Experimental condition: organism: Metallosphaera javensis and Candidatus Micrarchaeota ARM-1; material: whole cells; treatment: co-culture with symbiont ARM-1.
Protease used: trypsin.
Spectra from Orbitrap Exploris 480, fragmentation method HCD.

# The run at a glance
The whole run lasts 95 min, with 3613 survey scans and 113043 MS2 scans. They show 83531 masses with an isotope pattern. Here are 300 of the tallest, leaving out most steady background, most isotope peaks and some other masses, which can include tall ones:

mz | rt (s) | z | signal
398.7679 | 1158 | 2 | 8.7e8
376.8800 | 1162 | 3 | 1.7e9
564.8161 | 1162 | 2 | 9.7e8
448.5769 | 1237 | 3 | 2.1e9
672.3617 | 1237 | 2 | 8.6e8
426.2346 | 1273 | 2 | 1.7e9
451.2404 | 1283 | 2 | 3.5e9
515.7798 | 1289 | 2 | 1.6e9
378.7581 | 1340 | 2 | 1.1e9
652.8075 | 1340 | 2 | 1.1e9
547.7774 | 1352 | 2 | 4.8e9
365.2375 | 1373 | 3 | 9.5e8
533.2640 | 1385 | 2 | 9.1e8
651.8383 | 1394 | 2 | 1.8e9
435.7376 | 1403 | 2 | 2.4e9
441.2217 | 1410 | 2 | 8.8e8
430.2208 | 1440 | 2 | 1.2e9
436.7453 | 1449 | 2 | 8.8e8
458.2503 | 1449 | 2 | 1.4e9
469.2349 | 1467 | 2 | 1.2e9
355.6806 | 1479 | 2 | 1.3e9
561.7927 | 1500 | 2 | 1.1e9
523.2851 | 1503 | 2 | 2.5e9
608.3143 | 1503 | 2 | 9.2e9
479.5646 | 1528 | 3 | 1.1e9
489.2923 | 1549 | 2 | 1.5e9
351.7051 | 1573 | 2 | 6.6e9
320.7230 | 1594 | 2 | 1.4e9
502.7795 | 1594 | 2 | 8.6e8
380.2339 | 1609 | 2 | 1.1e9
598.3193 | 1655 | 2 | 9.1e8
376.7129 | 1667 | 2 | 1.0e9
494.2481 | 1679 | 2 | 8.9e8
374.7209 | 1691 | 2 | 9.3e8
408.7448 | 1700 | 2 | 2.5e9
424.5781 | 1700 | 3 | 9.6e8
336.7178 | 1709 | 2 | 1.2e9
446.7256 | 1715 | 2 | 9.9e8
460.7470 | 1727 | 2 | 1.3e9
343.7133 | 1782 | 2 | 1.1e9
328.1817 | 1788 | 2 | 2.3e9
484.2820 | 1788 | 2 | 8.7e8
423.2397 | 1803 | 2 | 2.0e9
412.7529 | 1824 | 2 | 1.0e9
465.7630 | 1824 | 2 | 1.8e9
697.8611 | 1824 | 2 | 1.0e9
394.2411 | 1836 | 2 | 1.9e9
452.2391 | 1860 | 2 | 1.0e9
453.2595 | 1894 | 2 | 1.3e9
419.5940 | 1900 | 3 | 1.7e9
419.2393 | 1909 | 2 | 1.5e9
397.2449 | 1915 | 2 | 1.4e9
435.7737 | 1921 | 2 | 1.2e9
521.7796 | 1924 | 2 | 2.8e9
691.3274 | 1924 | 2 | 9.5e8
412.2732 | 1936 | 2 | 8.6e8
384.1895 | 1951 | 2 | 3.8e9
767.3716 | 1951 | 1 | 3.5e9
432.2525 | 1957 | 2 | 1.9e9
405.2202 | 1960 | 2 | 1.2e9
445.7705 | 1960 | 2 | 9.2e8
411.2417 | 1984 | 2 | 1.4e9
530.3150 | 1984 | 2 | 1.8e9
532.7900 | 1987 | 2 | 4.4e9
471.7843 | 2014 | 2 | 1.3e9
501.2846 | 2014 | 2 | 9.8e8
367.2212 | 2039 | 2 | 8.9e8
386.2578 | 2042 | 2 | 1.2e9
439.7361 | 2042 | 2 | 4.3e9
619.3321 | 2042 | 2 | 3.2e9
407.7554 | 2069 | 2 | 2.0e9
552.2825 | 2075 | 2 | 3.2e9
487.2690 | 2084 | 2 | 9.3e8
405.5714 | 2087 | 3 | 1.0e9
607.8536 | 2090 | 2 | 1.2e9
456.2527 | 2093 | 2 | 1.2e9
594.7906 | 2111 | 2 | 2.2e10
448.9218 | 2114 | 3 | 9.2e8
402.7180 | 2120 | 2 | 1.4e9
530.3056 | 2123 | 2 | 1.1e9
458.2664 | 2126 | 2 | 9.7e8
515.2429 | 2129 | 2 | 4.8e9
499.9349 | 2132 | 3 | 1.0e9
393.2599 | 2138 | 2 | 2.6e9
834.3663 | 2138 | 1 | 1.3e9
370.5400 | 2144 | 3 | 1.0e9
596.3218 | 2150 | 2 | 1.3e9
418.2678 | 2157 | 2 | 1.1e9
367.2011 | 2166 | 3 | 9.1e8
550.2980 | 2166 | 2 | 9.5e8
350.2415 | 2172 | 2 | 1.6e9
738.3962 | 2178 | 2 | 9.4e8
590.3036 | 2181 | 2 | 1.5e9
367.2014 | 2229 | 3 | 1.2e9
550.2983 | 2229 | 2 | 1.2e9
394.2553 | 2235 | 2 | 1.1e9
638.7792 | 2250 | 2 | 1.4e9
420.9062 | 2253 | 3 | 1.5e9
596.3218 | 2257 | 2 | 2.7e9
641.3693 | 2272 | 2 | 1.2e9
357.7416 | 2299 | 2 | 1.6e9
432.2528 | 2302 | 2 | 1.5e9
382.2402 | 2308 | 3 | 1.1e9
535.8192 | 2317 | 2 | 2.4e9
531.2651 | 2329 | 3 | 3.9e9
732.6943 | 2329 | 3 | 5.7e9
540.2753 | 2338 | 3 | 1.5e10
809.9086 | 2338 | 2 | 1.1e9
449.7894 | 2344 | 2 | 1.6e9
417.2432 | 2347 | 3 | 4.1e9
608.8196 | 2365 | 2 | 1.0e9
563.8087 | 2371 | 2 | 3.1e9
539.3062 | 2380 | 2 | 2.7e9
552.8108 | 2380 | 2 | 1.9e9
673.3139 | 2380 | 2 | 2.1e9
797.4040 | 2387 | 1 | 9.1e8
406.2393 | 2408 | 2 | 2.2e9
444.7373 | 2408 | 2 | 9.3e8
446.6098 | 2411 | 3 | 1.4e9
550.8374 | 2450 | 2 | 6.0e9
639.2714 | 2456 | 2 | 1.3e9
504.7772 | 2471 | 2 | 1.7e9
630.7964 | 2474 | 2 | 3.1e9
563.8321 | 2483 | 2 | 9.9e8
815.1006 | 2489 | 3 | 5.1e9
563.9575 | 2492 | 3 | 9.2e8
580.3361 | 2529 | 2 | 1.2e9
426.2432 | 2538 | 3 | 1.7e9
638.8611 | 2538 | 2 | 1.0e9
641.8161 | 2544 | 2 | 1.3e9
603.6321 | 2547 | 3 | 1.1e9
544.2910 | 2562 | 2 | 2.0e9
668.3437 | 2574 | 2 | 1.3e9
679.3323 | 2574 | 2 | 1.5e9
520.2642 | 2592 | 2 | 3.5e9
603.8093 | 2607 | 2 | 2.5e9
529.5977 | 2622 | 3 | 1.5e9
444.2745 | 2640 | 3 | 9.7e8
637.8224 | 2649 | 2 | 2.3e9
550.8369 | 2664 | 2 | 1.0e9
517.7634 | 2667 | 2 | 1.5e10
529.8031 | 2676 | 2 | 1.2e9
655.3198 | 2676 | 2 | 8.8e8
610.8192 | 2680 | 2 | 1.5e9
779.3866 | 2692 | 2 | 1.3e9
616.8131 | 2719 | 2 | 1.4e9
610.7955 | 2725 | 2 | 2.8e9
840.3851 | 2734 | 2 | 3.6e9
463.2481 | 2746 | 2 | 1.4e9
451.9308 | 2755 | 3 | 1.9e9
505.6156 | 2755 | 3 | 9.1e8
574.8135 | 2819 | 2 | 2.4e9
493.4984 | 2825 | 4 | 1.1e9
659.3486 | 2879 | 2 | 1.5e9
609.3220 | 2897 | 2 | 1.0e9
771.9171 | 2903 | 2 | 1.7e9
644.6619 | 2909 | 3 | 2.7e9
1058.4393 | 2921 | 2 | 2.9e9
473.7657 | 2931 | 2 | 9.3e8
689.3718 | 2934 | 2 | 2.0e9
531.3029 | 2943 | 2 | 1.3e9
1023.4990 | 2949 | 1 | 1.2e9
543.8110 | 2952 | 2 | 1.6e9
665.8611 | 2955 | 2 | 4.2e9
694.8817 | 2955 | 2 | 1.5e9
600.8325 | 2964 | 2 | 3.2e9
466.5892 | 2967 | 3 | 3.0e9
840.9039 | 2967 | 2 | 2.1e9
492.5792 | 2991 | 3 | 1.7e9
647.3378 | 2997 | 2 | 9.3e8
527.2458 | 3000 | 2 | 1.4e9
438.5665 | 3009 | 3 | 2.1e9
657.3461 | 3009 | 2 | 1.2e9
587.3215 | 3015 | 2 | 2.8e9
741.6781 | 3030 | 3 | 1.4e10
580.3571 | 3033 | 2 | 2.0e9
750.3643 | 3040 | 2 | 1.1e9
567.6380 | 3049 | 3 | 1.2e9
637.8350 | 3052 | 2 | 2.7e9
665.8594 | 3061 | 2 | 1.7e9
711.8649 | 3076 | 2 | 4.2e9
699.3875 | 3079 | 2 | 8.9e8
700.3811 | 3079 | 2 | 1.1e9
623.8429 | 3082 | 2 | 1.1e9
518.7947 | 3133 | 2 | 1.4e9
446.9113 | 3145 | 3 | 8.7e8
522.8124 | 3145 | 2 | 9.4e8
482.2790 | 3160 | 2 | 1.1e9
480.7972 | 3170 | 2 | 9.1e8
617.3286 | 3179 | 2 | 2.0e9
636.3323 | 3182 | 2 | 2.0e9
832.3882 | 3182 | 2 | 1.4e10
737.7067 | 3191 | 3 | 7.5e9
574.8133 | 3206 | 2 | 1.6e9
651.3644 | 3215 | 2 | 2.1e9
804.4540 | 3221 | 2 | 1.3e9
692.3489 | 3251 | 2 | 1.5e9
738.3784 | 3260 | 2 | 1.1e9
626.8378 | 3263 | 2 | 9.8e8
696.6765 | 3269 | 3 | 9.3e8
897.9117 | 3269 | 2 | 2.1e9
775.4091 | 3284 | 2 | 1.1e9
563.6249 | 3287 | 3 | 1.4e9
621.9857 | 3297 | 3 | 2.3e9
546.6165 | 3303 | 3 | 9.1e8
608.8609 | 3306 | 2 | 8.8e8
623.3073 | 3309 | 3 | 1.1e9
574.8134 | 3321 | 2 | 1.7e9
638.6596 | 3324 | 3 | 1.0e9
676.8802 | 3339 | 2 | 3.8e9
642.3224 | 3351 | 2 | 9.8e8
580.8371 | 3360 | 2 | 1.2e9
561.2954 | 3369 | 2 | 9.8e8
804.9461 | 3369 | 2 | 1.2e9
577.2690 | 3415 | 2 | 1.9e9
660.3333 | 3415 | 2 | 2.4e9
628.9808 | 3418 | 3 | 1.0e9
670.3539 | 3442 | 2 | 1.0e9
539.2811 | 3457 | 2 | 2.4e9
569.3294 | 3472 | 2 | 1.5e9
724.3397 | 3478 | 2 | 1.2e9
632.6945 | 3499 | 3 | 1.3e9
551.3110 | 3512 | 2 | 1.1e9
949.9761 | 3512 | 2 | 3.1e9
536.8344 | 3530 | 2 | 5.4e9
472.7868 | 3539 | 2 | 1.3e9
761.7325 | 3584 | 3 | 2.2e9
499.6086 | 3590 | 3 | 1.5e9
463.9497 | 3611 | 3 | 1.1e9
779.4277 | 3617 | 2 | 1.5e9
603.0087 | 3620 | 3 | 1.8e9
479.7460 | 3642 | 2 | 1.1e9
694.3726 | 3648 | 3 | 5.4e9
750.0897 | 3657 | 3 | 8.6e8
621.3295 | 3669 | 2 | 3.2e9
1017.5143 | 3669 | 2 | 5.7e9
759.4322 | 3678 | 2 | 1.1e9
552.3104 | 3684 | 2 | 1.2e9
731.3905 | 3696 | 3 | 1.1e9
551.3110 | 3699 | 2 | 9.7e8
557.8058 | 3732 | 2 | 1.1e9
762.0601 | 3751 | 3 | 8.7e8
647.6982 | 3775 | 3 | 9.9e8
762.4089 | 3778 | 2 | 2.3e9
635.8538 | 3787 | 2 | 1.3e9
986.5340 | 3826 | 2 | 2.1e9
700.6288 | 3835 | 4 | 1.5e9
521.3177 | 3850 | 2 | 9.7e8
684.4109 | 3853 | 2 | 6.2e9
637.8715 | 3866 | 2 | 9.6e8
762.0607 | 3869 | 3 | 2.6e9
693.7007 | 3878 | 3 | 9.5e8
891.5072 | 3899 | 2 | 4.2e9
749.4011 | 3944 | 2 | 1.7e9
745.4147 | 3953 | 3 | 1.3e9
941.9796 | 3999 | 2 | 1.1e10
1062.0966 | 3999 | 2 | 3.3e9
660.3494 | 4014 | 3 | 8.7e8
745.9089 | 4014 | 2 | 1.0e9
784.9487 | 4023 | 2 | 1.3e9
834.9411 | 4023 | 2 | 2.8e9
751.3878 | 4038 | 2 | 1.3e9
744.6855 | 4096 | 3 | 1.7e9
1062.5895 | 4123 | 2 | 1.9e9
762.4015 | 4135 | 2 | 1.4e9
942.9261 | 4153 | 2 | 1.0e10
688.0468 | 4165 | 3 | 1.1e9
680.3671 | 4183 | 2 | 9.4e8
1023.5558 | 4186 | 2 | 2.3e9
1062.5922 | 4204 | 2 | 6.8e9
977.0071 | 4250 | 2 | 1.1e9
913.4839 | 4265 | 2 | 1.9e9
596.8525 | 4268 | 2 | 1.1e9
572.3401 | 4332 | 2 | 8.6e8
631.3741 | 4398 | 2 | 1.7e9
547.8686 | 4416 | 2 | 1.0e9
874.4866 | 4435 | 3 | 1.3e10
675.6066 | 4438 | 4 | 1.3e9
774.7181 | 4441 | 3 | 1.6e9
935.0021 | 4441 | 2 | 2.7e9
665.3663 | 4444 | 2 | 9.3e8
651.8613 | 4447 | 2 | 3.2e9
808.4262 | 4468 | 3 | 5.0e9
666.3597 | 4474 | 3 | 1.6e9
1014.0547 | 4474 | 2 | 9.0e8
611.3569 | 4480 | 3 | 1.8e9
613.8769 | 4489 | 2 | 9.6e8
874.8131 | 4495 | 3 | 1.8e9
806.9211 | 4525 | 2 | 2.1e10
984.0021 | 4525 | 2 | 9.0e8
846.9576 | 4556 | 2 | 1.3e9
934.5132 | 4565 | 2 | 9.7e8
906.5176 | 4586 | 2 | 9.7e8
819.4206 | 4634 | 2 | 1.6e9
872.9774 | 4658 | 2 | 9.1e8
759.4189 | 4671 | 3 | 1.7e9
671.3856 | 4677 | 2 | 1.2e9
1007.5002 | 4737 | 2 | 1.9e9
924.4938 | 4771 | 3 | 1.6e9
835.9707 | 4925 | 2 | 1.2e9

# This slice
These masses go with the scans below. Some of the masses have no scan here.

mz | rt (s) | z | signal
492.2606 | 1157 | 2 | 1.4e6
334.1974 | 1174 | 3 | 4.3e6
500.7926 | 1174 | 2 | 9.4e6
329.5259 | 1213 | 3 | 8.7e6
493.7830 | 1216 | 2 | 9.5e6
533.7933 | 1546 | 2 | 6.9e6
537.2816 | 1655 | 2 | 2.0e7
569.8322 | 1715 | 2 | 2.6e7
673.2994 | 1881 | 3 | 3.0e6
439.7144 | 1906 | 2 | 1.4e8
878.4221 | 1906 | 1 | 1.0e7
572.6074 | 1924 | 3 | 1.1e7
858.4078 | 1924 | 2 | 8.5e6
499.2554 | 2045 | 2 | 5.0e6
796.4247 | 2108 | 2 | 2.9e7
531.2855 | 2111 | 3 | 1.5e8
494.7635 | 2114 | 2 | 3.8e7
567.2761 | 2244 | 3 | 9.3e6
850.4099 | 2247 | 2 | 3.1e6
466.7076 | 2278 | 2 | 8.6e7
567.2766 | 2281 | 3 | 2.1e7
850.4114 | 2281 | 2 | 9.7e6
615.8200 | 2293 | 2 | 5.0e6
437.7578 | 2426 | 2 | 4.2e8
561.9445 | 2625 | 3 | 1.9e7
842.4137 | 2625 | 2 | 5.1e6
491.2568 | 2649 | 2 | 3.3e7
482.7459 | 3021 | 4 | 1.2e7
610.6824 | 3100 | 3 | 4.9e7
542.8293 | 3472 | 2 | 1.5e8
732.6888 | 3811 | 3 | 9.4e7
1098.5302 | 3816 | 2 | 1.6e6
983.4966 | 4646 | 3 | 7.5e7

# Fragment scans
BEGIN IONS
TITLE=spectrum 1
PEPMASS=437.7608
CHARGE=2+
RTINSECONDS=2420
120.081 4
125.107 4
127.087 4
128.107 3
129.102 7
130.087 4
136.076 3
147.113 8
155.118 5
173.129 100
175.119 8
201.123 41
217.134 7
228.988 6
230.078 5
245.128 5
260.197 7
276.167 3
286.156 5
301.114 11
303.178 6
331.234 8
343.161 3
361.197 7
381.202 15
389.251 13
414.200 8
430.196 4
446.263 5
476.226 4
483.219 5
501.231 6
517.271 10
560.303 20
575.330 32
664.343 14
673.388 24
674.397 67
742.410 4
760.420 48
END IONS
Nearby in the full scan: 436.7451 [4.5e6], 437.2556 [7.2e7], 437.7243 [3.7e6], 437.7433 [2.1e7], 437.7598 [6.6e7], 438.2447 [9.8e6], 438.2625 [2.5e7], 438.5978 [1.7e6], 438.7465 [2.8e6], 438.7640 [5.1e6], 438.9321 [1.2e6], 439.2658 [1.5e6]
Likeliest peptide: TVVWLTR 98%
Labelled peaks: 173.13 (a2), 175.12 (y1), 201.12 (b2), 276.17 (y2), 286.16 (internal VW), 389.25 (y3), 575.33 (y4), 674.40 (y5)

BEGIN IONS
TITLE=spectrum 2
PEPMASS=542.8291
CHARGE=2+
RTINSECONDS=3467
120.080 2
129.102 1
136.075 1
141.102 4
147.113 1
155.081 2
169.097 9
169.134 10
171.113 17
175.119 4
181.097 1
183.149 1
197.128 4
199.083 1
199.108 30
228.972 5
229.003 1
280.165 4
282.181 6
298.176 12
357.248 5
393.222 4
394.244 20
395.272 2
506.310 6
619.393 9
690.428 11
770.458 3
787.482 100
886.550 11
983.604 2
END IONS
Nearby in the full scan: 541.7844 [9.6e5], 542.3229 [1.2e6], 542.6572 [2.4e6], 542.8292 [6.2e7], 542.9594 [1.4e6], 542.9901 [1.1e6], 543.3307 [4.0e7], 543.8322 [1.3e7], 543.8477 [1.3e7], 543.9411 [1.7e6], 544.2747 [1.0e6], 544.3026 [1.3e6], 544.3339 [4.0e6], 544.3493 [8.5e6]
Likeliest peptide: TPVPAILFAR 99%
Labelled peaks: 120.08 (imm(F)), 141.10 (internal PA-CO), 169.10 (internal PA), 169.13 (internal PV-CO), 171.11 (a2), 175.12 (y1), 181.10 (b2-H2O), 197.13 (internal PV), 199.11 (b2), 280.17 (b3-H2O), 282.18 (internal PAI), 298.18 (b3), 393.22 (y3), 394.24 (y7++), 506.31 (y4), 619.39 (y5), 690.43 (y6), 770.46 (y7-NH3), 787.48 (y7), 886.55 (y8), 983.60 (y9)

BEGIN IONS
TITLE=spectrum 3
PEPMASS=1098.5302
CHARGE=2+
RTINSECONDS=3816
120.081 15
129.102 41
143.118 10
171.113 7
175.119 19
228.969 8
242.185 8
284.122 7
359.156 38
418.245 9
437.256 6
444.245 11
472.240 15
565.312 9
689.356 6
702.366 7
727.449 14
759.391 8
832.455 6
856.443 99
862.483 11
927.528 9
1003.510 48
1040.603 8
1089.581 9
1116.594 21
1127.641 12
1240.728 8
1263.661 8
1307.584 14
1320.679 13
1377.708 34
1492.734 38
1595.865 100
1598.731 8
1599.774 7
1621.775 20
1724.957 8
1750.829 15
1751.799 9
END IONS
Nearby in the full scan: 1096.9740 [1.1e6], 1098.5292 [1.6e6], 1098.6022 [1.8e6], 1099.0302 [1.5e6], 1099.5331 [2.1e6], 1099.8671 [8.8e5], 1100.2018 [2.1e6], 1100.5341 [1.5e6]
Likeliest peptide: GIAGFEEN(+0.98)GGFIFPGHQYVR 99%
Labelled peaks: 120.08 (imm(F)), 143.12 (a2), 171.11 (b2), 175.12 (y1), 437.26 (y3), 565.31 (y4), 689.36 (y12++), 702.37 (y5), 759.39 (y6), 856.44 (y7), 1003.51 (y8), 1116.59 (y9), 1263.66 (y10), 1320.68 (y11), 1377.71 (y12), 1492.73 (y13), 1621.78 (y14), 1750.83 (y15)

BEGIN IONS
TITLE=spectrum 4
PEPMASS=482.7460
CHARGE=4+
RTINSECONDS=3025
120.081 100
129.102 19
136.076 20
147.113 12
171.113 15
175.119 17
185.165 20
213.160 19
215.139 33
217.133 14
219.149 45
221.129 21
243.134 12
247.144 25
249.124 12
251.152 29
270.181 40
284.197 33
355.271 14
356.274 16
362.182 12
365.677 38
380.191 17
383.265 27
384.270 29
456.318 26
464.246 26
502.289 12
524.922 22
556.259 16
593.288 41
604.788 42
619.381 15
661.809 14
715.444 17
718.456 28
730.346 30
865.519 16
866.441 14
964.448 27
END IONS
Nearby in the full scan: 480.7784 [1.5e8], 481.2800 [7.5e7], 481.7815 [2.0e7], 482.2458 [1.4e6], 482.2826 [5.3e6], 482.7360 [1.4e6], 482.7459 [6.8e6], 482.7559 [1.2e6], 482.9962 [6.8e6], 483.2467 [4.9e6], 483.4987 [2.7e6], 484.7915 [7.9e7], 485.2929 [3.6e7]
Likeliest peptide: LELHLNPFSFHETTSR 99%
Labelled peaks: 120.08 (imm(F)), 175.12 (y1), 215.14 (a2), 243.13 (b2), 247.14 (b4++), 251.15 (internal LH), 362.18 (internal ELH-H2O), 365.68 (y6++), 380.19 (internal ELH), 464.25 (y4), 524.92 (y13+++), 556.26 (y9++), 593.29 (y5), 604.79 (y10++), 661.81 (y11++), 730.35 (y6), 964.45 (y8)

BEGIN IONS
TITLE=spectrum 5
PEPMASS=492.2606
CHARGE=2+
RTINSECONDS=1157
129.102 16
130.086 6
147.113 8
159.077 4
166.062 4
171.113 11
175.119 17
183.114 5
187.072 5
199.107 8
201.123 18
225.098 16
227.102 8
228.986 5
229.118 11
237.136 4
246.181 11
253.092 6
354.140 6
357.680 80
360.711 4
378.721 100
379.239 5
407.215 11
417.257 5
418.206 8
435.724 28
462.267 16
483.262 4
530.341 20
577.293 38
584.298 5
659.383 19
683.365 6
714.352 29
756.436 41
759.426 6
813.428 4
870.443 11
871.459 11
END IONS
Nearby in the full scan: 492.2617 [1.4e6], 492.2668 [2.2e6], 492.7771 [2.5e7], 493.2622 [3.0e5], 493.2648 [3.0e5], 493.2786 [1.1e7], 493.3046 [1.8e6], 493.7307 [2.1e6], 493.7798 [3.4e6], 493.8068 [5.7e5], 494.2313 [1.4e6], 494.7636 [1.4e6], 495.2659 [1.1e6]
Likeliest peptide: SHQ(+0.98)VAVDVK 55%
Labelled peaks: 129.10 (y1-H2O), 130.09 (y1-NH3), 147.11 (y1), 225.10 (b2), 246.18 (y2), 354.14 (b3), 483.26 (precursor-H2O++), 759.43 (y7)

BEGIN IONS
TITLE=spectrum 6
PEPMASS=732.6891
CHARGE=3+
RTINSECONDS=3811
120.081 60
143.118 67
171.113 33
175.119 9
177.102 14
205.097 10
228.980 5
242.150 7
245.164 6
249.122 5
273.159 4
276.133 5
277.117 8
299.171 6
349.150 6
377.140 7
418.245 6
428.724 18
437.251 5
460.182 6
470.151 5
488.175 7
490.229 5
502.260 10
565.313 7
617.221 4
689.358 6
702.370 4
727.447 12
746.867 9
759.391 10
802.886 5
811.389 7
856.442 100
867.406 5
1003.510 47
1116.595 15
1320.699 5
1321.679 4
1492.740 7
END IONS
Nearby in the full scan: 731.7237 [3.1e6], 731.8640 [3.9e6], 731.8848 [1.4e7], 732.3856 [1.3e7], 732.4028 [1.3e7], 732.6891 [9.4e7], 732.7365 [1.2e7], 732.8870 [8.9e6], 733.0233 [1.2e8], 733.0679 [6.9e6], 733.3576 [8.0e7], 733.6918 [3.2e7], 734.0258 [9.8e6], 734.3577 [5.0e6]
The same neutral mass as scan 3, in a different charge state and at about the same time. Recurring here: that scan's y4, y5, y6, y7, y8, y9, y12++ and y13.
Likeliest peptide: GIAGFEEN(+0.98)GGFIFPGHQYVR 98%
Labelled peaks: 120.08 (imm(F)), 143.12 (a2), 171.11 (b2), 175.12 (y1), 177.10 (internal GF-CO), 205.10 (internal GF), 242.15 (b3), 249.12 (internal FE-CO), 276.13 (internal AGF), 277.12 (internal FE), 299.17 (b4), 428.72 (y7++), 437.25 (y3), 502.26 (y8++), 565.31 (y4), 689.36 (y12++), 702.37 (y5), 746.87 (y13++), 759.39 (y6), 802.89 (y14-NH3++), 811.39 (y14++), 856.44 (y7), 867.41 (y15-NH3++), 1003.51 (y8), 1116.60 (y9), 1492.74 (y13)

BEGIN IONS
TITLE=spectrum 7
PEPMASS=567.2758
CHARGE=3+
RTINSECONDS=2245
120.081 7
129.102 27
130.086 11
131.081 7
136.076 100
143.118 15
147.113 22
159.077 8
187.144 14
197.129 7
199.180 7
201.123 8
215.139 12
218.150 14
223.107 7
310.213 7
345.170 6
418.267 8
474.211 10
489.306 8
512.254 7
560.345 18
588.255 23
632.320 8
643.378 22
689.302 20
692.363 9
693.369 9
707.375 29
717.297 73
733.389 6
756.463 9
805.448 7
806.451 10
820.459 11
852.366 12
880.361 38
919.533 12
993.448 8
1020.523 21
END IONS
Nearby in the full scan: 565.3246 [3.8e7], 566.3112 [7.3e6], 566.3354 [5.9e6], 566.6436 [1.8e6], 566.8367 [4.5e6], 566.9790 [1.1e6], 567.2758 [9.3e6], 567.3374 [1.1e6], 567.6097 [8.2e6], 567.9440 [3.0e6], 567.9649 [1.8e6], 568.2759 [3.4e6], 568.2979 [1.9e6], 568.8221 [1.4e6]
Likeliest peptide: RGMENEYIM(+15.99)AASLAK 99%
Labelled peaks: 129.10 (y1-H2O), 130.09 (y1-NH3), 131.08 (internal AS-CO), 136.08 (imm(Y)), 147.11 (y1), 159.08 (internal AS), 201.12 (y2-NH3), 218.15 (y2), 345.17 (b3), 418.27 (y4), 474.21 (b4), 489.31 (y5), 560.35 (y6), 588.26 (b5), 643.38 (y7-CH4SO), 689.30 (a6), 707.38 (y7), 717.30 (b6), 756.46 (y8-CH4SO), 820.46 (y8), 852.37 (a7), 880.36 (b7), 993.45 (b8)

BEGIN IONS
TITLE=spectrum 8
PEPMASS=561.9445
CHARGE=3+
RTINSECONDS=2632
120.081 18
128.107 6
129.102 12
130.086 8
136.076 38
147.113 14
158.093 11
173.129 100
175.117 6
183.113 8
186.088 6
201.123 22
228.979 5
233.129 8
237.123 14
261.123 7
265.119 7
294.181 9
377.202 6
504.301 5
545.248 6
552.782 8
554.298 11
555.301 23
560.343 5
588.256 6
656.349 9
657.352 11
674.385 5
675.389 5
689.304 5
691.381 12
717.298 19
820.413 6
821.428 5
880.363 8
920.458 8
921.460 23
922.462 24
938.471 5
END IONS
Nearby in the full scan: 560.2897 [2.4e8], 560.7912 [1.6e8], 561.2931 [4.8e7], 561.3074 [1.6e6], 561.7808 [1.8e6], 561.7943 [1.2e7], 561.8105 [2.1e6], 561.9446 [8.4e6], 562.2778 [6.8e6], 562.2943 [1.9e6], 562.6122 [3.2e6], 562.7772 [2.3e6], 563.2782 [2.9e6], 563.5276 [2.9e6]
Compared with scan 7, the neutral mass is about 15.99 Da lighter. Shared peaks include scan 7's b5, b6, b7, y1 and y6. Shifted by that mass: that scan's y7 to 691.38.
Likeliest peptide: RGMENEYIMAASLAK 90%
Labelled peaks: 129.10 (y1-H2O), 130.09 (y1-NH3), 136.08 (imm(Y)), 147.11 (y1), 201.12 (y2-NH3), 560.34 (y6), 588.26 (b5), 689.30 (a6), 691.38 (y7), 717.30 (b6), 880.36 (b7)

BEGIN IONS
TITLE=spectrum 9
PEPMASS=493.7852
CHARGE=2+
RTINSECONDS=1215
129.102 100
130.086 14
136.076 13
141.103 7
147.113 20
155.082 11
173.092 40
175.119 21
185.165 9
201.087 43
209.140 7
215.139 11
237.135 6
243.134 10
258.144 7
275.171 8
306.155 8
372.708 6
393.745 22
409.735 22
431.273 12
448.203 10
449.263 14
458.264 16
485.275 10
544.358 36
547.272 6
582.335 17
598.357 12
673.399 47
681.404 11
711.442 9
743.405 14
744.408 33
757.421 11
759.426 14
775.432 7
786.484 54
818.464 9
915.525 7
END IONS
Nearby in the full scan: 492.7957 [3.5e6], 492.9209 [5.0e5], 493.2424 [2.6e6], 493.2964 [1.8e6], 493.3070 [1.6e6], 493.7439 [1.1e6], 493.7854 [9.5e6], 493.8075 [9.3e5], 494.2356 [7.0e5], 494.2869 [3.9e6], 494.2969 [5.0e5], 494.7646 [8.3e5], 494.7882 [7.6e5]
Likeliest peptide: AELELQKR 99%
Labelled peaks: 173.09 (a2), 175.12 (y1), 201.09 (b2), 215.14 (internal EL-CO), 243.13 (internal EL), 393.75 (y6++), 431.27 (y3), 449.26 (y7-H2O++), 458.26 (y7++), 485.28 (precursor-NH3++), 544.36 (y4), 673.40 (y5), 786.48 (y6), 915.53 (y7)

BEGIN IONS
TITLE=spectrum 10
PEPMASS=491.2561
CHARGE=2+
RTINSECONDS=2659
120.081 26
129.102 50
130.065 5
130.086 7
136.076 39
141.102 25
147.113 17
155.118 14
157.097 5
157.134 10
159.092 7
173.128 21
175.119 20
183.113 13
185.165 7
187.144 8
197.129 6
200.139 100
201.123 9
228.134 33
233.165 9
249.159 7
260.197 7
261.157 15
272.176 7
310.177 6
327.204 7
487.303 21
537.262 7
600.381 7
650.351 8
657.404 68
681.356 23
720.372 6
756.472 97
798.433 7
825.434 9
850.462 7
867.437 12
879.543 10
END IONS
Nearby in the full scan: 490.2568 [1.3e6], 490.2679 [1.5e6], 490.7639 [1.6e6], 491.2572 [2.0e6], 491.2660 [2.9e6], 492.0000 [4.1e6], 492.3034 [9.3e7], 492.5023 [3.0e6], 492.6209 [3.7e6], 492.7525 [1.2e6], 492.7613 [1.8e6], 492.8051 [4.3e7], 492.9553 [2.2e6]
Likeliest peptide: MSILFENK 90%
Labelled peaks: 120.08 (imm(F)), 129.10 (y1-H2O), 130.09 (y1-NH3), 147.11 (y1), 261.16 (y2), 537.26 (y4), 650.35 (y5), 850.46 (y7)

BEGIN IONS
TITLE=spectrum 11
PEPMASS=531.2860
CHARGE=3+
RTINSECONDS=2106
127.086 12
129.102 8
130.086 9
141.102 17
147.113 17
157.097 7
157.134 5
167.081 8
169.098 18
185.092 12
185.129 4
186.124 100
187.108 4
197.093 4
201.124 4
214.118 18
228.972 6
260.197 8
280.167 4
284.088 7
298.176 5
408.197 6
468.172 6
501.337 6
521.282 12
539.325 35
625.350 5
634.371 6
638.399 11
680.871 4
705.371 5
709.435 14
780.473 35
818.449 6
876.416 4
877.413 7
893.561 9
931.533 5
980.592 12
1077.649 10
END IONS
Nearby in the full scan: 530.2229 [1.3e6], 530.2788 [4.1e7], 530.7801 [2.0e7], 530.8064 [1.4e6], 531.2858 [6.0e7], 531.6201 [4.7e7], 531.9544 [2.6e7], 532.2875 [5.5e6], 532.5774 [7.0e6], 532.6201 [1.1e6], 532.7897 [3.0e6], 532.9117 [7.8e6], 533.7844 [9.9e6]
Likeliest peptide: NVEGDPSIAAHQIIK 99%
Labelled peaks: 129.10 (y1-H2O), 130.09 (y1-NH3), 147.11 (y1), 157.10 (internal PS-CO), 157.13 (internal IA-CO), 167.08 (internal PS-H2O), 185.09 (internal PS), 185.13 (internal IA), 186.12 (a2), 197.09 (b2-NH3), 201.12 (internal SI), 214.12 (b2), 260.20 (y2), 280.17 (internal PSI-H2O), 298.18 (internal PSI), 408.20 (internal AAHQ), 501.34 (y4), 539.33 (y10++), 625.35 (y12++), 638.40 (y5), 680.87 (y13-H2O++), 709.44 (y6), 780.47 (y7), 893.56 (y8), 980.59 (y9), 1077.65 (y10)

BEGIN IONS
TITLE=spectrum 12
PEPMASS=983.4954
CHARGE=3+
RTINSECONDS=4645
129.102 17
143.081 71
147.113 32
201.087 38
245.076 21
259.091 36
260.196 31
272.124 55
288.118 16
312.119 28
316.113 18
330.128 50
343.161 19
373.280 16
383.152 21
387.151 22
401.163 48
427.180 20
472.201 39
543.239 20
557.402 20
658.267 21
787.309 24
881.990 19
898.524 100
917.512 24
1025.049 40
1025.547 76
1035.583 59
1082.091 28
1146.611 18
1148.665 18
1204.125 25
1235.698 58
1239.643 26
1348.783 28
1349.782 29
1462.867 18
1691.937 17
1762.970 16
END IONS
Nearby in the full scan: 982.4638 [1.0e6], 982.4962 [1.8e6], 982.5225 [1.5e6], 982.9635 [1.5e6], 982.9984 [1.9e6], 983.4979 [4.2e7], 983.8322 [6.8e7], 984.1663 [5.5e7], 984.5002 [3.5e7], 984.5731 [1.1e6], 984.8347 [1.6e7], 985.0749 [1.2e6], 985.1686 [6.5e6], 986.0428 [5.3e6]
Likeliest peptide: AAEEAADEISEAANDLLSLHPEDLALLK 99%
Labelled peaks: 129.10 (y1-H2O), 143.08 (b2), 147.11 (y1), 201.09 (internal AE), 245.08 (internal DE), 259.09 (internal EE), 260.20 (y2), 272.12 (b3), 288.12 (internal SEA), 312.12 (internal AEE-H2O), 316.11 (internal ADE), 330.13 (internal AEE), 343.16 (internal NDL), 373.28 (y3), 383.15 (b4-H2O), 387.15 (internal EAAD), 401.16 (b4), 472.20 (b5), 543.24 (b6), 557.40 (y5), 658.27 (b7), 787.31 (b8), 898.52 (y8), 1025.05 (y19++), 1025.55 (y19++ isotope), 1035.58 (y9), 1148.67 (y10), 1235.70 (y11), 1348.78 (y12), 1349.78 (y12 isotope)

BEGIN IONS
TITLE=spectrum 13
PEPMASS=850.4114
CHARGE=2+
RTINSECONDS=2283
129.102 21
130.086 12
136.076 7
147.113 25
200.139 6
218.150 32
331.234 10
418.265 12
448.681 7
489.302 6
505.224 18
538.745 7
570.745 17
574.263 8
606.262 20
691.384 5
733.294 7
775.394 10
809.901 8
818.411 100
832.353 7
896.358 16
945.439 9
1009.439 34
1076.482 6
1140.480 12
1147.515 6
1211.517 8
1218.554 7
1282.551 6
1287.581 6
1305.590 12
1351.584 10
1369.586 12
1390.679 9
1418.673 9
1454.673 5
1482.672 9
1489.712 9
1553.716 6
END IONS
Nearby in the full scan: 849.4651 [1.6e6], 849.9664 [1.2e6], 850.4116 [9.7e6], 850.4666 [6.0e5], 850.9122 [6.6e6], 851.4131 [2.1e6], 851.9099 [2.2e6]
The same neutral mass as scan 7, in a different charge state. A modification may sit on another residue here, which would move the fragments between the two sites. Recurring here: scan 7's y1, y2, y4 and y5.
Likeliest peptide: RGM(+15.99)ENEYIMAASLAK 99%
Labelled peaks: 129.10 (y1-H2O), 130.09 (y1-NH3), 136.08 (imm(Y)), 147.11 (y1), 200.14 (y2-H2O), 218.15 (y2), 331.23 (y3), 418.27 (y4), 448.68 (b7++), 489.30 (y5), 505.22 (b8++), 570.75 (b9++), 606.26 (b10++), 691.38 (y7), 733.29 (b6), 818.41 (precursor-CH4SO++), 832.35 (b7-CH4SO), 896.36 (b7), 945.44 (b8-CH4SO), 1009.44 (b8), 1076.48 (b9-CH4SO), 1140.48 (b9), 1147.52 (b10-CH4SO), 1211.52 (b10), 1218.55 (b11-CH4SO), 1282.55 (b11), 1305.59 (b12-CH4SO), 1351.58 (b12-H2O), 1369.59 (b12), 1418.67 (b13-CH4SO), 1454.67 (a13), 1482.67 (b13), 1489.71 (b14-CH4SO), 1553.72 (b14)

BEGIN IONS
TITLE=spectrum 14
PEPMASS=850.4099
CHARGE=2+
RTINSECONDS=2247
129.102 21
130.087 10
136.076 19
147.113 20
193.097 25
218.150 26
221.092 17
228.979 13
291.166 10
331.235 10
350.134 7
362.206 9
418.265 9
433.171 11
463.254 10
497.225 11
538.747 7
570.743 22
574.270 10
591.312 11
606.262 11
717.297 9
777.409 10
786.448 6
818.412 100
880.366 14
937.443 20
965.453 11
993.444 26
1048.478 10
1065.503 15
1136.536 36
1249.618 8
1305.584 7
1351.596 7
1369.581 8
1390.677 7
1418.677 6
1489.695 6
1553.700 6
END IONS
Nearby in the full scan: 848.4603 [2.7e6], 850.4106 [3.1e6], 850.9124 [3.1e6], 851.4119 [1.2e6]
The same neutral mass as scan 7, in a different charge state and at about the same time. Shared peaks include that scan's b6, b7, b8, y1, y2 and y4.
Likeliest peptide: RGMENEYIM(+15.99)AASLAK 99%
Labelled peaks: 129.10 (y1-H2O), 130.09 (y1-NH3), 136.08 (imm(Y)), 147.11 (y1), 218.15 (y2), 331.24 (y3), 418.27 (y4), 497.23 (b8++), 570.74 (b9++), 606.26 (b10++), 717.30 (b6), 818.41 (precursor-CH4SO++), 880.37 (b7), 965.45 (a8), 993.44 (b8), 1305.58 (b12-CH4SO), 1369.58 (b12), 1418.68 (b13-CH4SO), 1553.70 (b14)

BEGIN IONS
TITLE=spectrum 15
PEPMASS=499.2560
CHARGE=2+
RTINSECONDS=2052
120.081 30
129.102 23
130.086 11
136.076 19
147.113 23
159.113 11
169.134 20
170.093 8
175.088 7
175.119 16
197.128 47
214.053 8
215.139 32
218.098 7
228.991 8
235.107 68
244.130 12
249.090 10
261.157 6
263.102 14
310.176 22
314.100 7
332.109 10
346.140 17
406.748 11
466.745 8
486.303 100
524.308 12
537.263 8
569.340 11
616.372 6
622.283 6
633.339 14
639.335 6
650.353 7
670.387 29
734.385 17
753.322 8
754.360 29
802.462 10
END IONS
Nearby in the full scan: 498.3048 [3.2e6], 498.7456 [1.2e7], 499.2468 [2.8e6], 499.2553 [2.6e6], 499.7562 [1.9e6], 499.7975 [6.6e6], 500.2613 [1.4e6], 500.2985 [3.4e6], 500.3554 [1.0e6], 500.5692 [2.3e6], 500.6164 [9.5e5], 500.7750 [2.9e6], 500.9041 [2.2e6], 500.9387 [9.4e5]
Against scan 10, this peptide measures about 16.00 Da heavier. Shared peaks include scan 10's y1, y2, y4 and y5.
Likeliest peptide: M(+15.99)SILFENK 90%
Labelled peaks: 120.08 (imm(F)), 129.10 (y1-H2O), 130.09 (y1-NH3), 147.11 (y1), 244.13 (y2-NH3), 261.16 (y2), 537.26 (y4), 650.35 (y5)

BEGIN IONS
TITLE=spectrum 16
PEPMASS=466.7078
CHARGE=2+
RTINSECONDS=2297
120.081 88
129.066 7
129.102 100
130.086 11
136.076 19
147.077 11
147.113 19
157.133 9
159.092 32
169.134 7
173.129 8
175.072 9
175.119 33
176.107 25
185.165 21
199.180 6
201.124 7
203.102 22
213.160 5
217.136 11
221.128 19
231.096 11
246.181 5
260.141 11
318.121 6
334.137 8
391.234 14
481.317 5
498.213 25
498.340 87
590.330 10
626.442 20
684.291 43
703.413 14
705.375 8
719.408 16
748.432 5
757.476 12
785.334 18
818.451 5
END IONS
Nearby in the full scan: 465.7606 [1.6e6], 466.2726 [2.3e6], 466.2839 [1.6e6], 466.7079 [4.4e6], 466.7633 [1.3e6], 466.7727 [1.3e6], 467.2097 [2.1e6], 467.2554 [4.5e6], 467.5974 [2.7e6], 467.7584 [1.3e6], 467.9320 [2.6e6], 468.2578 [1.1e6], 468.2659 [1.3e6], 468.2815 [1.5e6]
Likeliest peptide: unidentified

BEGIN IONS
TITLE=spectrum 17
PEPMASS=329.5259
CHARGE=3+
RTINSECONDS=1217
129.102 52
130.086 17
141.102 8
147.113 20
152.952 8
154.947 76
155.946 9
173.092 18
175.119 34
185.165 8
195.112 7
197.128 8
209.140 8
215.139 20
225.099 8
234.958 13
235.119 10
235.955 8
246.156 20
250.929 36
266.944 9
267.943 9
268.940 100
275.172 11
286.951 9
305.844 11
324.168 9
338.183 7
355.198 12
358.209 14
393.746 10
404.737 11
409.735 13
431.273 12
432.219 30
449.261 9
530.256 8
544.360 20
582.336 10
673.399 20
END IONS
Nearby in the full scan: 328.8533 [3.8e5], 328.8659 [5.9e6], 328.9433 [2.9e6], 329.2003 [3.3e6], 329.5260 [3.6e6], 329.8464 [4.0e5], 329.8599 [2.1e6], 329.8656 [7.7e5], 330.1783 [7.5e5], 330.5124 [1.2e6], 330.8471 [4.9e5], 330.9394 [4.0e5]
The same neutral mass as scan 9, in a different charge state and at about the same time. The peaks in common include scan 9's y1, y3, y4, y5 and y6++.
Likeliest peptide: AELELQKR 99%
Labelled peaks: 173.09 (a2), 175.12 (y1), 393.75 (y6++), 431.27 (y3), 449.26 (y7-H2O++), 544.36 (y4), 673.40 (y5)

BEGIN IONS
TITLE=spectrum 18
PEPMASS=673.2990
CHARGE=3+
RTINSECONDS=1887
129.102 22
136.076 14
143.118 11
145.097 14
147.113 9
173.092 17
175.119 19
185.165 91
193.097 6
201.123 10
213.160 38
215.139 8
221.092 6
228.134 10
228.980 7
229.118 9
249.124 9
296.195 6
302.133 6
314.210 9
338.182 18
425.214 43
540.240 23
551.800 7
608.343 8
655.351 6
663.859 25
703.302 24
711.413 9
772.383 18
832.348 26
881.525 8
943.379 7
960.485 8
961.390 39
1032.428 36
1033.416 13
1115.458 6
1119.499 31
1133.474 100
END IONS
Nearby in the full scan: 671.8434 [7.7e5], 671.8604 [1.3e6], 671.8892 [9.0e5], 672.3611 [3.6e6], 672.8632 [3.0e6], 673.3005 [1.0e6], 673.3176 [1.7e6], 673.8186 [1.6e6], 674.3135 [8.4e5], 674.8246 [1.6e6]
Likeliest peptide: LDSELKNM(+15.99)QDM(+15.99)VEDYR 50%
Labelled peaks: 136.08 (imm(Y)), 175.12 (y1), 201.12 (a2), 229.12 (b2), 338.18 (y2), 832.35 (b14-NH3++), 943.38 (y7)

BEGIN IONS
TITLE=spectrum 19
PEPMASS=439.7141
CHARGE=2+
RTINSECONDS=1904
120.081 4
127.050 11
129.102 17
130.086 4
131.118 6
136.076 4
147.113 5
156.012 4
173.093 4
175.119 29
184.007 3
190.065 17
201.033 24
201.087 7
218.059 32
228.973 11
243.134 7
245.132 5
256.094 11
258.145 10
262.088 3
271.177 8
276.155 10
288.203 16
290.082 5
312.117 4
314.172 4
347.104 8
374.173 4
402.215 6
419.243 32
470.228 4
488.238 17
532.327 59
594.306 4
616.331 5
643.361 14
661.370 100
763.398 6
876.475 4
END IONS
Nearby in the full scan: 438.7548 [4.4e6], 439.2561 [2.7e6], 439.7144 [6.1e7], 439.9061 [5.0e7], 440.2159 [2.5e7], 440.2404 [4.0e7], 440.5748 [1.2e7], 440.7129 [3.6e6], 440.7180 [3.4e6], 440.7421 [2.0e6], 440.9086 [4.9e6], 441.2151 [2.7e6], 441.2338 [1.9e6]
Likeliest peptide: GC(+57.02)ELMLR 99%
Labelled peaks: 175.12 (y1), 190.07 (a2), 218.06 (b2), 243.13 (internal EL), 245.13 (internal LM), 262.09 (internal C(+57.02)E-CO), 271.18 (y2-NH3), 288.20 (y2), 290.08 (internal C(+57.02)E), 347.10 (b3), 374.17 (internal ELM), 402.22 (y3-NH3), 419.24 (y3), 532.33 (y4), 643.36 (y5-H2O), 661.37 (y5)

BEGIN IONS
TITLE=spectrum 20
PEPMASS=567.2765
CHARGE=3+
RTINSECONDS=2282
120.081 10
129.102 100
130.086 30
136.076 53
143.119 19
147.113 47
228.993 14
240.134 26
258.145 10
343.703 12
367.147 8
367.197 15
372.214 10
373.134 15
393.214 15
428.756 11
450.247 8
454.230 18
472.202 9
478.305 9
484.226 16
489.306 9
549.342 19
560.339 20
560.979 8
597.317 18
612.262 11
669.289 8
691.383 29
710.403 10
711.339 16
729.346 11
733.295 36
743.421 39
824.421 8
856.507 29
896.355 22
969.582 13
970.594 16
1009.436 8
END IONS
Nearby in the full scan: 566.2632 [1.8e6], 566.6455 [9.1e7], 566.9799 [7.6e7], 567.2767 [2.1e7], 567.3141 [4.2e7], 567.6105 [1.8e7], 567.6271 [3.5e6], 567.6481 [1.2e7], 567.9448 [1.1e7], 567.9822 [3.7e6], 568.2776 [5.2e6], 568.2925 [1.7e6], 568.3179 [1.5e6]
The same neutral mass as scan 13, in a different charge state and at about the same time. Shared peaks include that scan's b6, b7, b8, y1, y5 and y7.
Likeliest peptide: RGM(+15.99)ENEYIMAASLAK 90%
Labelled peaks: 129.10 (y1-H2O), 130.09 (y1-NH3), 136.08 (imm(Y)), 147.11 (y1), 367.15 (b6++), 373.13 (internal ENE), 472.20 (b4-H2O), 489.31 (y5), 560.34 (y6), 691.38 (y7), 733.30 (b6), 896.36 (b7), 1009.44 (b8)

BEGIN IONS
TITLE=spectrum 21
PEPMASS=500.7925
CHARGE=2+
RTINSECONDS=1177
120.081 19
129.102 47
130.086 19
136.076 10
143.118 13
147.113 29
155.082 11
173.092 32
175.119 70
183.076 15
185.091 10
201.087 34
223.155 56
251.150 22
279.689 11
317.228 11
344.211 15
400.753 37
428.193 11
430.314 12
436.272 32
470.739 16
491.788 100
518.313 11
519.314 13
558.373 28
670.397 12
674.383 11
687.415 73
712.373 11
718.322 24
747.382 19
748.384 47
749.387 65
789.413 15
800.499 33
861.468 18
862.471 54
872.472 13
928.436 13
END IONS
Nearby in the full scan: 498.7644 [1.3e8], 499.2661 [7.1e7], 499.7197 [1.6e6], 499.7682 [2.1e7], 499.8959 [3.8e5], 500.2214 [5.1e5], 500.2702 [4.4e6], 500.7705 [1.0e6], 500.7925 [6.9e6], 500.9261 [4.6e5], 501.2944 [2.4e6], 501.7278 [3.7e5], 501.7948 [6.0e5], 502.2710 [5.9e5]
Compared with scan 17, the neutral mass is about 14.01 Da heavier. The peaks in common include that scan's y1. Moved by the same mass, divided by the ion's charge: scan 17's y4 to 558.37, y5 to 687.42, y6++ to 400.75.
Likeliest peptide: AELELQK(+14.02)R 85%
Labelled peaks: 173.09 (a2), 175.12 (y1), 183.08 (b2-H2O), 201.09 (b2), 279.69 (y4++), 317.23 (y2), 344.21 (y5++), 400.75 (y6++), 491.79 (precursor-H2O++), 558.37 (y4), 687.42 (y5), 800.50 (y6)

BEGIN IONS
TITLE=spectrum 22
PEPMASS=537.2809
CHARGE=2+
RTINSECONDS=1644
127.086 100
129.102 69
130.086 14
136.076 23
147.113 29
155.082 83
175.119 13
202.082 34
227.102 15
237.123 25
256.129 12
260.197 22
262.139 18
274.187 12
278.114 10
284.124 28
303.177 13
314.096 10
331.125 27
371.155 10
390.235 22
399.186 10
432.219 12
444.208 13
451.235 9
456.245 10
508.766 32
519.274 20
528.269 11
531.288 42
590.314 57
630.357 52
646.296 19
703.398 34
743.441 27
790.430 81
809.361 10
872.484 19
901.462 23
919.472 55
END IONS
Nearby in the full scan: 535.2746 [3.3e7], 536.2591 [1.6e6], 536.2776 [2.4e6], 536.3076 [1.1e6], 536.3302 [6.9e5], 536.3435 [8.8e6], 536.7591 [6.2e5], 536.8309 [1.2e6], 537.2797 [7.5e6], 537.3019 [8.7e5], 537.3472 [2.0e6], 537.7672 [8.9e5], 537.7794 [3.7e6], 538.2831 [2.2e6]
Likeliest peptide: GPESLAEKDK 90%
Labelled peaks: 127.09 (a2), 129.10 (y1-H2O), 130.09 (y1-NH3), 147.11 (y1), 155.08 (b2), 227.10 (internal PE), 256.13 (a3), 262.14 (y2), 284.12 (b3), 371.16 (b4), 390.24 (y3), 444.21 (internal AEKD), 451.24 (y8-H2O++), 508.77 (y9++), 519.27 (y4), 528.27 (precursor-H2O++), 590.31 (y5), 703.40 (y6), 790.43 (y7), 901.46 (y8-H2O), 919.47 (y8)

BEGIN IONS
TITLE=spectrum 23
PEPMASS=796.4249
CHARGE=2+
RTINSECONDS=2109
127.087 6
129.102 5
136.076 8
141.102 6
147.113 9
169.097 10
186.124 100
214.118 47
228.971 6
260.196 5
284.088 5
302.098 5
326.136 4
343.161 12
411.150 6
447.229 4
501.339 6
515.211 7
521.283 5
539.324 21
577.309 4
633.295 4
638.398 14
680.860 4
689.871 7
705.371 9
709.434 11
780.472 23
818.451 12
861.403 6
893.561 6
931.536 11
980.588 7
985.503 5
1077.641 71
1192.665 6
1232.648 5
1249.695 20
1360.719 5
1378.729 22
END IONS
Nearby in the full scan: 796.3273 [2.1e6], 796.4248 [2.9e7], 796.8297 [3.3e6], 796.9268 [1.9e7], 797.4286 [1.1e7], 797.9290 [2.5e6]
The same neutral mass as scan 11, at another charge and at about the same time. Recurring here: scan 11's y4, y5, y6, y7, y8, y9, y10 and y10++.
Likeliest peptide: NVEGDPSIAAHQIIK 99%
Labelled peaks: 129.10 (y1-H2O), 147.11 (y1), 186.12 (a2), 214.12 (b2), 260.20 (y2), 284.09 (internal EGD-H2O), 302.10 (internal EGD), 326.14 (b3-NH3), 343.16 (b3), 501.34 (y4), 515.21 (b5), 539.32 (y10++), 577.31 (internal PSIAAH), 638.40 (y5), 680.86 (y13-H2O++), 689.87 (y13++), 709.43 (y6), 780.47 (y7), 893.56 (y8), 980.59 (y9), 1077.64 (y10), 1192.67 (y11), 1249.70 (y12), 1360.72 (y13-H2O), 1378.73 (y13)

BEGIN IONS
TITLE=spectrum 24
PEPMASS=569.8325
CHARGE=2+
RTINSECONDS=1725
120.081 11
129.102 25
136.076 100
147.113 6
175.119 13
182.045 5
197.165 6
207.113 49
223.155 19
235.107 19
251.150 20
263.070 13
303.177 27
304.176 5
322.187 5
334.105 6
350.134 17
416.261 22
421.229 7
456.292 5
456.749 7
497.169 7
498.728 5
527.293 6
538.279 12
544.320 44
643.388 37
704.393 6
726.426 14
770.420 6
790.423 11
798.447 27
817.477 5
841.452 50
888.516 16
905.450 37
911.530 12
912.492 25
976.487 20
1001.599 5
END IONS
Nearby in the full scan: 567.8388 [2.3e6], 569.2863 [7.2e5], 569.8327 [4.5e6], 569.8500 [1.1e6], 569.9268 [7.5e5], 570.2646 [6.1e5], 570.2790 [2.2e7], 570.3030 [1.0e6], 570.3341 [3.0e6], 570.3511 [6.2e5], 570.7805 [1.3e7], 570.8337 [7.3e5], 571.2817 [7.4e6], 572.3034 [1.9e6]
Likeliest peptide: HLAILAATGSGK 90%
Labelled peaks: 129.10 (y1-H2O), 147.11 (y1), 223.16 (a2), 251.15 (b2), 304.18 (b3-H2O), 322.19 (b3), 704.39 (y8), 817.48 (y9), 888.52 (y10), 1001.60 (y11)
Apparently also in the isolation window: YADM(+15.99)VQIGAR [z=2] - 175.12 (y1), 235.11 (b2), 303.18 (y3), 350.13 (b3), 416.26 (y4), 497.17 (b4), 544.32 (y5), 643.39 (y6), 790.42 (y7), 905.45 (y8), 976.49 (y9)

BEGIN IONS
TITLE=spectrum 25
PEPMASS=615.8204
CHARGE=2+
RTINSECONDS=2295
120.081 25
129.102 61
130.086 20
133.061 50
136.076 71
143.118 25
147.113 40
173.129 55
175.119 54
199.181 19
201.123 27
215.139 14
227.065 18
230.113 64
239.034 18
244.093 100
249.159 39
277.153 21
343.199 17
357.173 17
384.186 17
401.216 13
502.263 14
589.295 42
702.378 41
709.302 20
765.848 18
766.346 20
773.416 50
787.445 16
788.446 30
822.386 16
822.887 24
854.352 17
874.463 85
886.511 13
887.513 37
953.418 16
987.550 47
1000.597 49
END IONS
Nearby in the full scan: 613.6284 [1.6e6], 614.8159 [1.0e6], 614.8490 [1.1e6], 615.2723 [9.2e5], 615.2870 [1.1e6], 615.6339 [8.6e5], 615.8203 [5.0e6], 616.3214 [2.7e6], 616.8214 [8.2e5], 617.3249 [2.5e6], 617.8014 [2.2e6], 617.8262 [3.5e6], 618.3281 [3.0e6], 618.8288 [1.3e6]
Likeliest peptide: DQLTALSTPER 99%
Labelled peaks: 175.12 (y1), 227.07 (b2-NH3), 244.09 (b2), 343.20 (internal QLT), 384.19 (y3-NH3), 401.22 (y3), 502.26 (y4), 589.30 (y5), 702.38 (y6), 773.42 (y7), 874.46 (y8), 987.55 (y9)

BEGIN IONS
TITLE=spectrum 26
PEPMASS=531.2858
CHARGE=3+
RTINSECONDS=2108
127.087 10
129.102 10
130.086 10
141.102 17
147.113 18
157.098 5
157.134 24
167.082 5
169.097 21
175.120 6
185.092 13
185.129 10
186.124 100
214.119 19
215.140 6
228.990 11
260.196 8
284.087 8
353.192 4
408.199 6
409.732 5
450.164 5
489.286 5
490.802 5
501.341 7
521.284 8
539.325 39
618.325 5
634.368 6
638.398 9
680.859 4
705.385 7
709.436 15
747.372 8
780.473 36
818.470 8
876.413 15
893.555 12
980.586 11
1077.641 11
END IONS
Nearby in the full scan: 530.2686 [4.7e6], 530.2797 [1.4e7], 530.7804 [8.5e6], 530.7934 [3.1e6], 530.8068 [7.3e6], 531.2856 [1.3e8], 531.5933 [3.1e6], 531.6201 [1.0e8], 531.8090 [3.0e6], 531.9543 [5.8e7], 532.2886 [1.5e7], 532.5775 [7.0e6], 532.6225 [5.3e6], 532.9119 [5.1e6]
Same neutral mass as scan 23, in a different charge state and at about the same time. The peaks in common include scan 23's y4, y5, y6, y7, y8, y9, y10 and y10++.
Likeliest peptide: NVEGDPSIAAHQIIK 99%
Labelled peaks: 129.10 (y1-H2O), 130.09 (y1-NH3), 147.11 (y1), 157.10 (internal PS-CO), 157.13 (internal IA-CO), 167.08 (internal PS-H2O), 185.09 (internal PS), 185.13 (internal IA), 186.12 (a2), 214.12 (b2), 260.20 (y2), 408.20 (internal AAHQ), 490.80 (y9++), 501.34 (y4), 539.33 (y10++), 638.40 (y5), 680.86 (y13-H2O++), 709.44 (y6), 780.47 (y7), 893.56 (y8), 980.59 (y9), 1077.64 (y10)

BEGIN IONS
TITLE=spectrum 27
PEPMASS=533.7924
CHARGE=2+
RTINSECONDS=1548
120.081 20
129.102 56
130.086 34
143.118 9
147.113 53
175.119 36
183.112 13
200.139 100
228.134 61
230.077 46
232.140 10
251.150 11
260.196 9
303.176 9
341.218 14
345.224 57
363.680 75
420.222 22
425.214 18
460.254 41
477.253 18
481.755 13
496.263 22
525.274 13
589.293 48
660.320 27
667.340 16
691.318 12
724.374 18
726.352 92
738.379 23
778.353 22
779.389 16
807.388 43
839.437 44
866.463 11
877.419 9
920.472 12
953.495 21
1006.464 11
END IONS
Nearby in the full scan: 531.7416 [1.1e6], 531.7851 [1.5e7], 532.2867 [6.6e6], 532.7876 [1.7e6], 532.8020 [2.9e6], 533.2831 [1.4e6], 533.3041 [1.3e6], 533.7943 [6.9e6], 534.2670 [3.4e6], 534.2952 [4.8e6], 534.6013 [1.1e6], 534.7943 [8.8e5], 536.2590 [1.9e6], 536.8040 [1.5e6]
Likeliest peptide: ISSK(+14.02)DDFLK 40%; ISSKD(+14.02)DFLK 25%; ISSKDD(+14.02)FLK 25%
Labelled peaks (top candidate): 120.08 (imm(F)), 129.10 (y1-H2O), 130.09 (y1-NH3), 147.11 (y1), 183.11 (b2-H2O), 260.20 (y2), 477.25 (y8++), 525.27 (precursor-NH3++), 660.32 (b6), 779.39 (a7), 807.39 (b7), 866.46 (y7), 920.47 (b8), 953.50 (y8)

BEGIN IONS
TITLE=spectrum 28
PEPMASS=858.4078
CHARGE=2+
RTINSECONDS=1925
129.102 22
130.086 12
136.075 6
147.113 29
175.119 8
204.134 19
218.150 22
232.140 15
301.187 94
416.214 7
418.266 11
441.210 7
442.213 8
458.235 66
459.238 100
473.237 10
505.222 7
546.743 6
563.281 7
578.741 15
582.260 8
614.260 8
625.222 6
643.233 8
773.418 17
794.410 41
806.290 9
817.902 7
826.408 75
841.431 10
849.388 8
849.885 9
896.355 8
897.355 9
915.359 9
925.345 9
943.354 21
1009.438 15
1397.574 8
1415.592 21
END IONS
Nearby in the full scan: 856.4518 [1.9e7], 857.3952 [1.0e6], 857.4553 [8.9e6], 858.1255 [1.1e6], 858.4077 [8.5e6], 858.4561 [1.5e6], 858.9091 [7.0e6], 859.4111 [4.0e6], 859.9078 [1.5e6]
Compared with scan 13, this peptide measures about 15.99 Da heavier. Recurring here: that scan's b7, b8, b8++, y1, y2 and y4. Moved by the same mass, divided by the ion's charge: scan 13's b9++ to 578.74, b10++ to 614.26.
Likeliest peptide: RGM(+15.99)ENEYIM(+15.99)AASLAK 99%
Labelled peaks: 129.10 (y1-H2O), 130.09 (y1-NH3), 136.08 (imm(Y)), 147.11 (y1), 218.15 (y2), 418.27 (y4), 505.22 (b8++), 578.74 (b9++), 614.26 (b10++), 826.41 (precursor-CH4SO++), 896.36 (b7), 897.36 (b7 isotope), 1009.44 (b8)

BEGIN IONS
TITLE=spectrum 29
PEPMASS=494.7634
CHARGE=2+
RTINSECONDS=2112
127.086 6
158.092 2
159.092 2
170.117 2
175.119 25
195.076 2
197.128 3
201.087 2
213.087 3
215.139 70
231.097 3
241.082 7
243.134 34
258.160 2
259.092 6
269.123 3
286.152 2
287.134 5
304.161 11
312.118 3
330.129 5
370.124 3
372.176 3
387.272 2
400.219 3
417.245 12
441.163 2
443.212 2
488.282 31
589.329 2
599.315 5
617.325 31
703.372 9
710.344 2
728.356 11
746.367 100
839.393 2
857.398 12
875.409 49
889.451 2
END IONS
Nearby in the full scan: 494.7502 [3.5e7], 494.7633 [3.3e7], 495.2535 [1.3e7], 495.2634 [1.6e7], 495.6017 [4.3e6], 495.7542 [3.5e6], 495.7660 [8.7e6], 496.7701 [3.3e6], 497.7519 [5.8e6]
Likeliest peptide: VWNSDLVR 90%
Labelled peaks: 158.09 (y1-NH3), 159.09 (imm(W)), 175.12 (y1), 258.16 (a2), 286.15 (b2), 387.27 (y3), 589.33 (y5), 703.37 (y6), 889.45 (y7)

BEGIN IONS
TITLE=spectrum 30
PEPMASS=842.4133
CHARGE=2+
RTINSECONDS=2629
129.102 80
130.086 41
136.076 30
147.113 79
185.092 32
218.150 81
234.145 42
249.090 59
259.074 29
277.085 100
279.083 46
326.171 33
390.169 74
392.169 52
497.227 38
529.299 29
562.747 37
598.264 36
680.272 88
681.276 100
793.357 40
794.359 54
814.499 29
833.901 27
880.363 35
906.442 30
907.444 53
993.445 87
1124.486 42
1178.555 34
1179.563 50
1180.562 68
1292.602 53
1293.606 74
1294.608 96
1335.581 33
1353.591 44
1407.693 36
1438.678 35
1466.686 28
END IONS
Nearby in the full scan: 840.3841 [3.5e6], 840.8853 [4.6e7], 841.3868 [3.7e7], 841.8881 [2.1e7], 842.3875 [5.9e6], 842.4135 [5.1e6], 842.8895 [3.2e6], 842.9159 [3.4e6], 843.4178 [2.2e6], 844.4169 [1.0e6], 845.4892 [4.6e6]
Against scan 14, this peptide measures about 15.99 Da lighter. Recurring here: that scan's b7, b8, b8++, y1 and y2. Moved by the same mass, divided by the ion's charge: scan 14's b9++ to 562.75, b10++ to 598.26, b12 to 1353.59.
Likeliest peptide: RGMENEYIMAASLAK 99%
Labelled peaks: 129.10 (y1-H2O), 130.09 (y1-NH3), 136.08 (imm(Y)), 147.11 (y1), 218.15 (y2), 497.23 (b8++), 562.75 (b9++), 598.26 (b10++), 833.90 (precursor-NH3++), 880.36 (b7), 993.45 (b8), 1124.49 (b9), 1335.58 (b12-H2O), 1353.59 (b12), 1438.68 (a13), 1466.69 (b13)

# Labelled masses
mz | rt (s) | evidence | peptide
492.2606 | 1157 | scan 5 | SHQ(+0.98)VAVDVK (uncertain)
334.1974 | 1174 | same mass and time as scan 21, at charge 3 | AELELQK(+14.02)R
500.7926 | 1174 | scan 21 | AELELQK(+14.02)R
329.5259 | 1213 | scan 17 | AELELQKR
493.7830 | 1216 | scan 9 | AELELQKR
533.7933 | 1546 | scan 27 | ISSK(+14.02)DDFLK (site uncertain)
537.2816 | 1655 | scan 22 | GPESLAEKDK
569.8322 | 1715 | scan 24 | HLAILAATGSGK
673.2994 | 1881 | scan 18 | LDSELKNM(+15.99)QDM(+15.99)VEDYR (uncertain)
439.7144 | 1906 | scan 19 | GC(+57.02)ELMLR
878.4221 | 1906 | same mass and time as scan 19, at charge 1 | GC(+57.02)ELMLR
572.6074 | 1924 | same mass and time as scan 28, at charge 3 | RGM(+15.99)ENEYIM(+15.99)AASLAK
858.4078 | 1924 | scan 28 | RGM(+15.99)ENEYIM(+15.99)AASLAK
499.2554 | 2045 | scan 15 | M(+15.99)SILFENK
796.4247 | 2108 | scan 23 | NVEGDPSIAAHQIIK
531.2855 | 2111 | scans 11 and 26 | NVEGDPSIAAHQIIK
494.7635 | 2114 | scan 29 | VWNSDLVR
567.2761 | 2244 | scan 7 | RGMENEYIM(+15.99)AASLAK
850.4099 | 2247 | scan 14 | RGMENEYIM(+15.99)AASLAK
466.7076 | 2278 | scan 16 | unassigned
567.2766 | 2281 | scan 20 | RGM(+15.99)ENEYIMAASLAK
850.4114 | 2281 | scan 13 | RGM(+15.99)ENEYIMAASLAK
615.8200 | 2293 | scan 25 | DQLTALSTPER
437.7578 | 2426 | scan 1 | TVVWLTR
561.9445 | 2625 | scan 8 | RGMENEYIMAASLAK
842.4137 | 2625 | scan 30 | RGMENEYIMAASLAK
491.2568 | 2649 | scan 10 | MSILFENK
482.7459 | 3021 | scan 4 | LELHLNPFSFHETTSR
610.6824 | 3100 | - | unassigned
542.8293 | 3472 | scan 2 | TPVPAILFAR
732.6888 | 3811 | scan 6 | GIAGFEEN(+0.98)GGFIFPGHQYVR
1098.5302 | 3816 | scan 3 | GIAGFEEN(+0.98)GGFIFPGHQYVR
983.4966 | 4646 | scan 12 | AAEEAADEISEAANDLLSLHPEDLALLK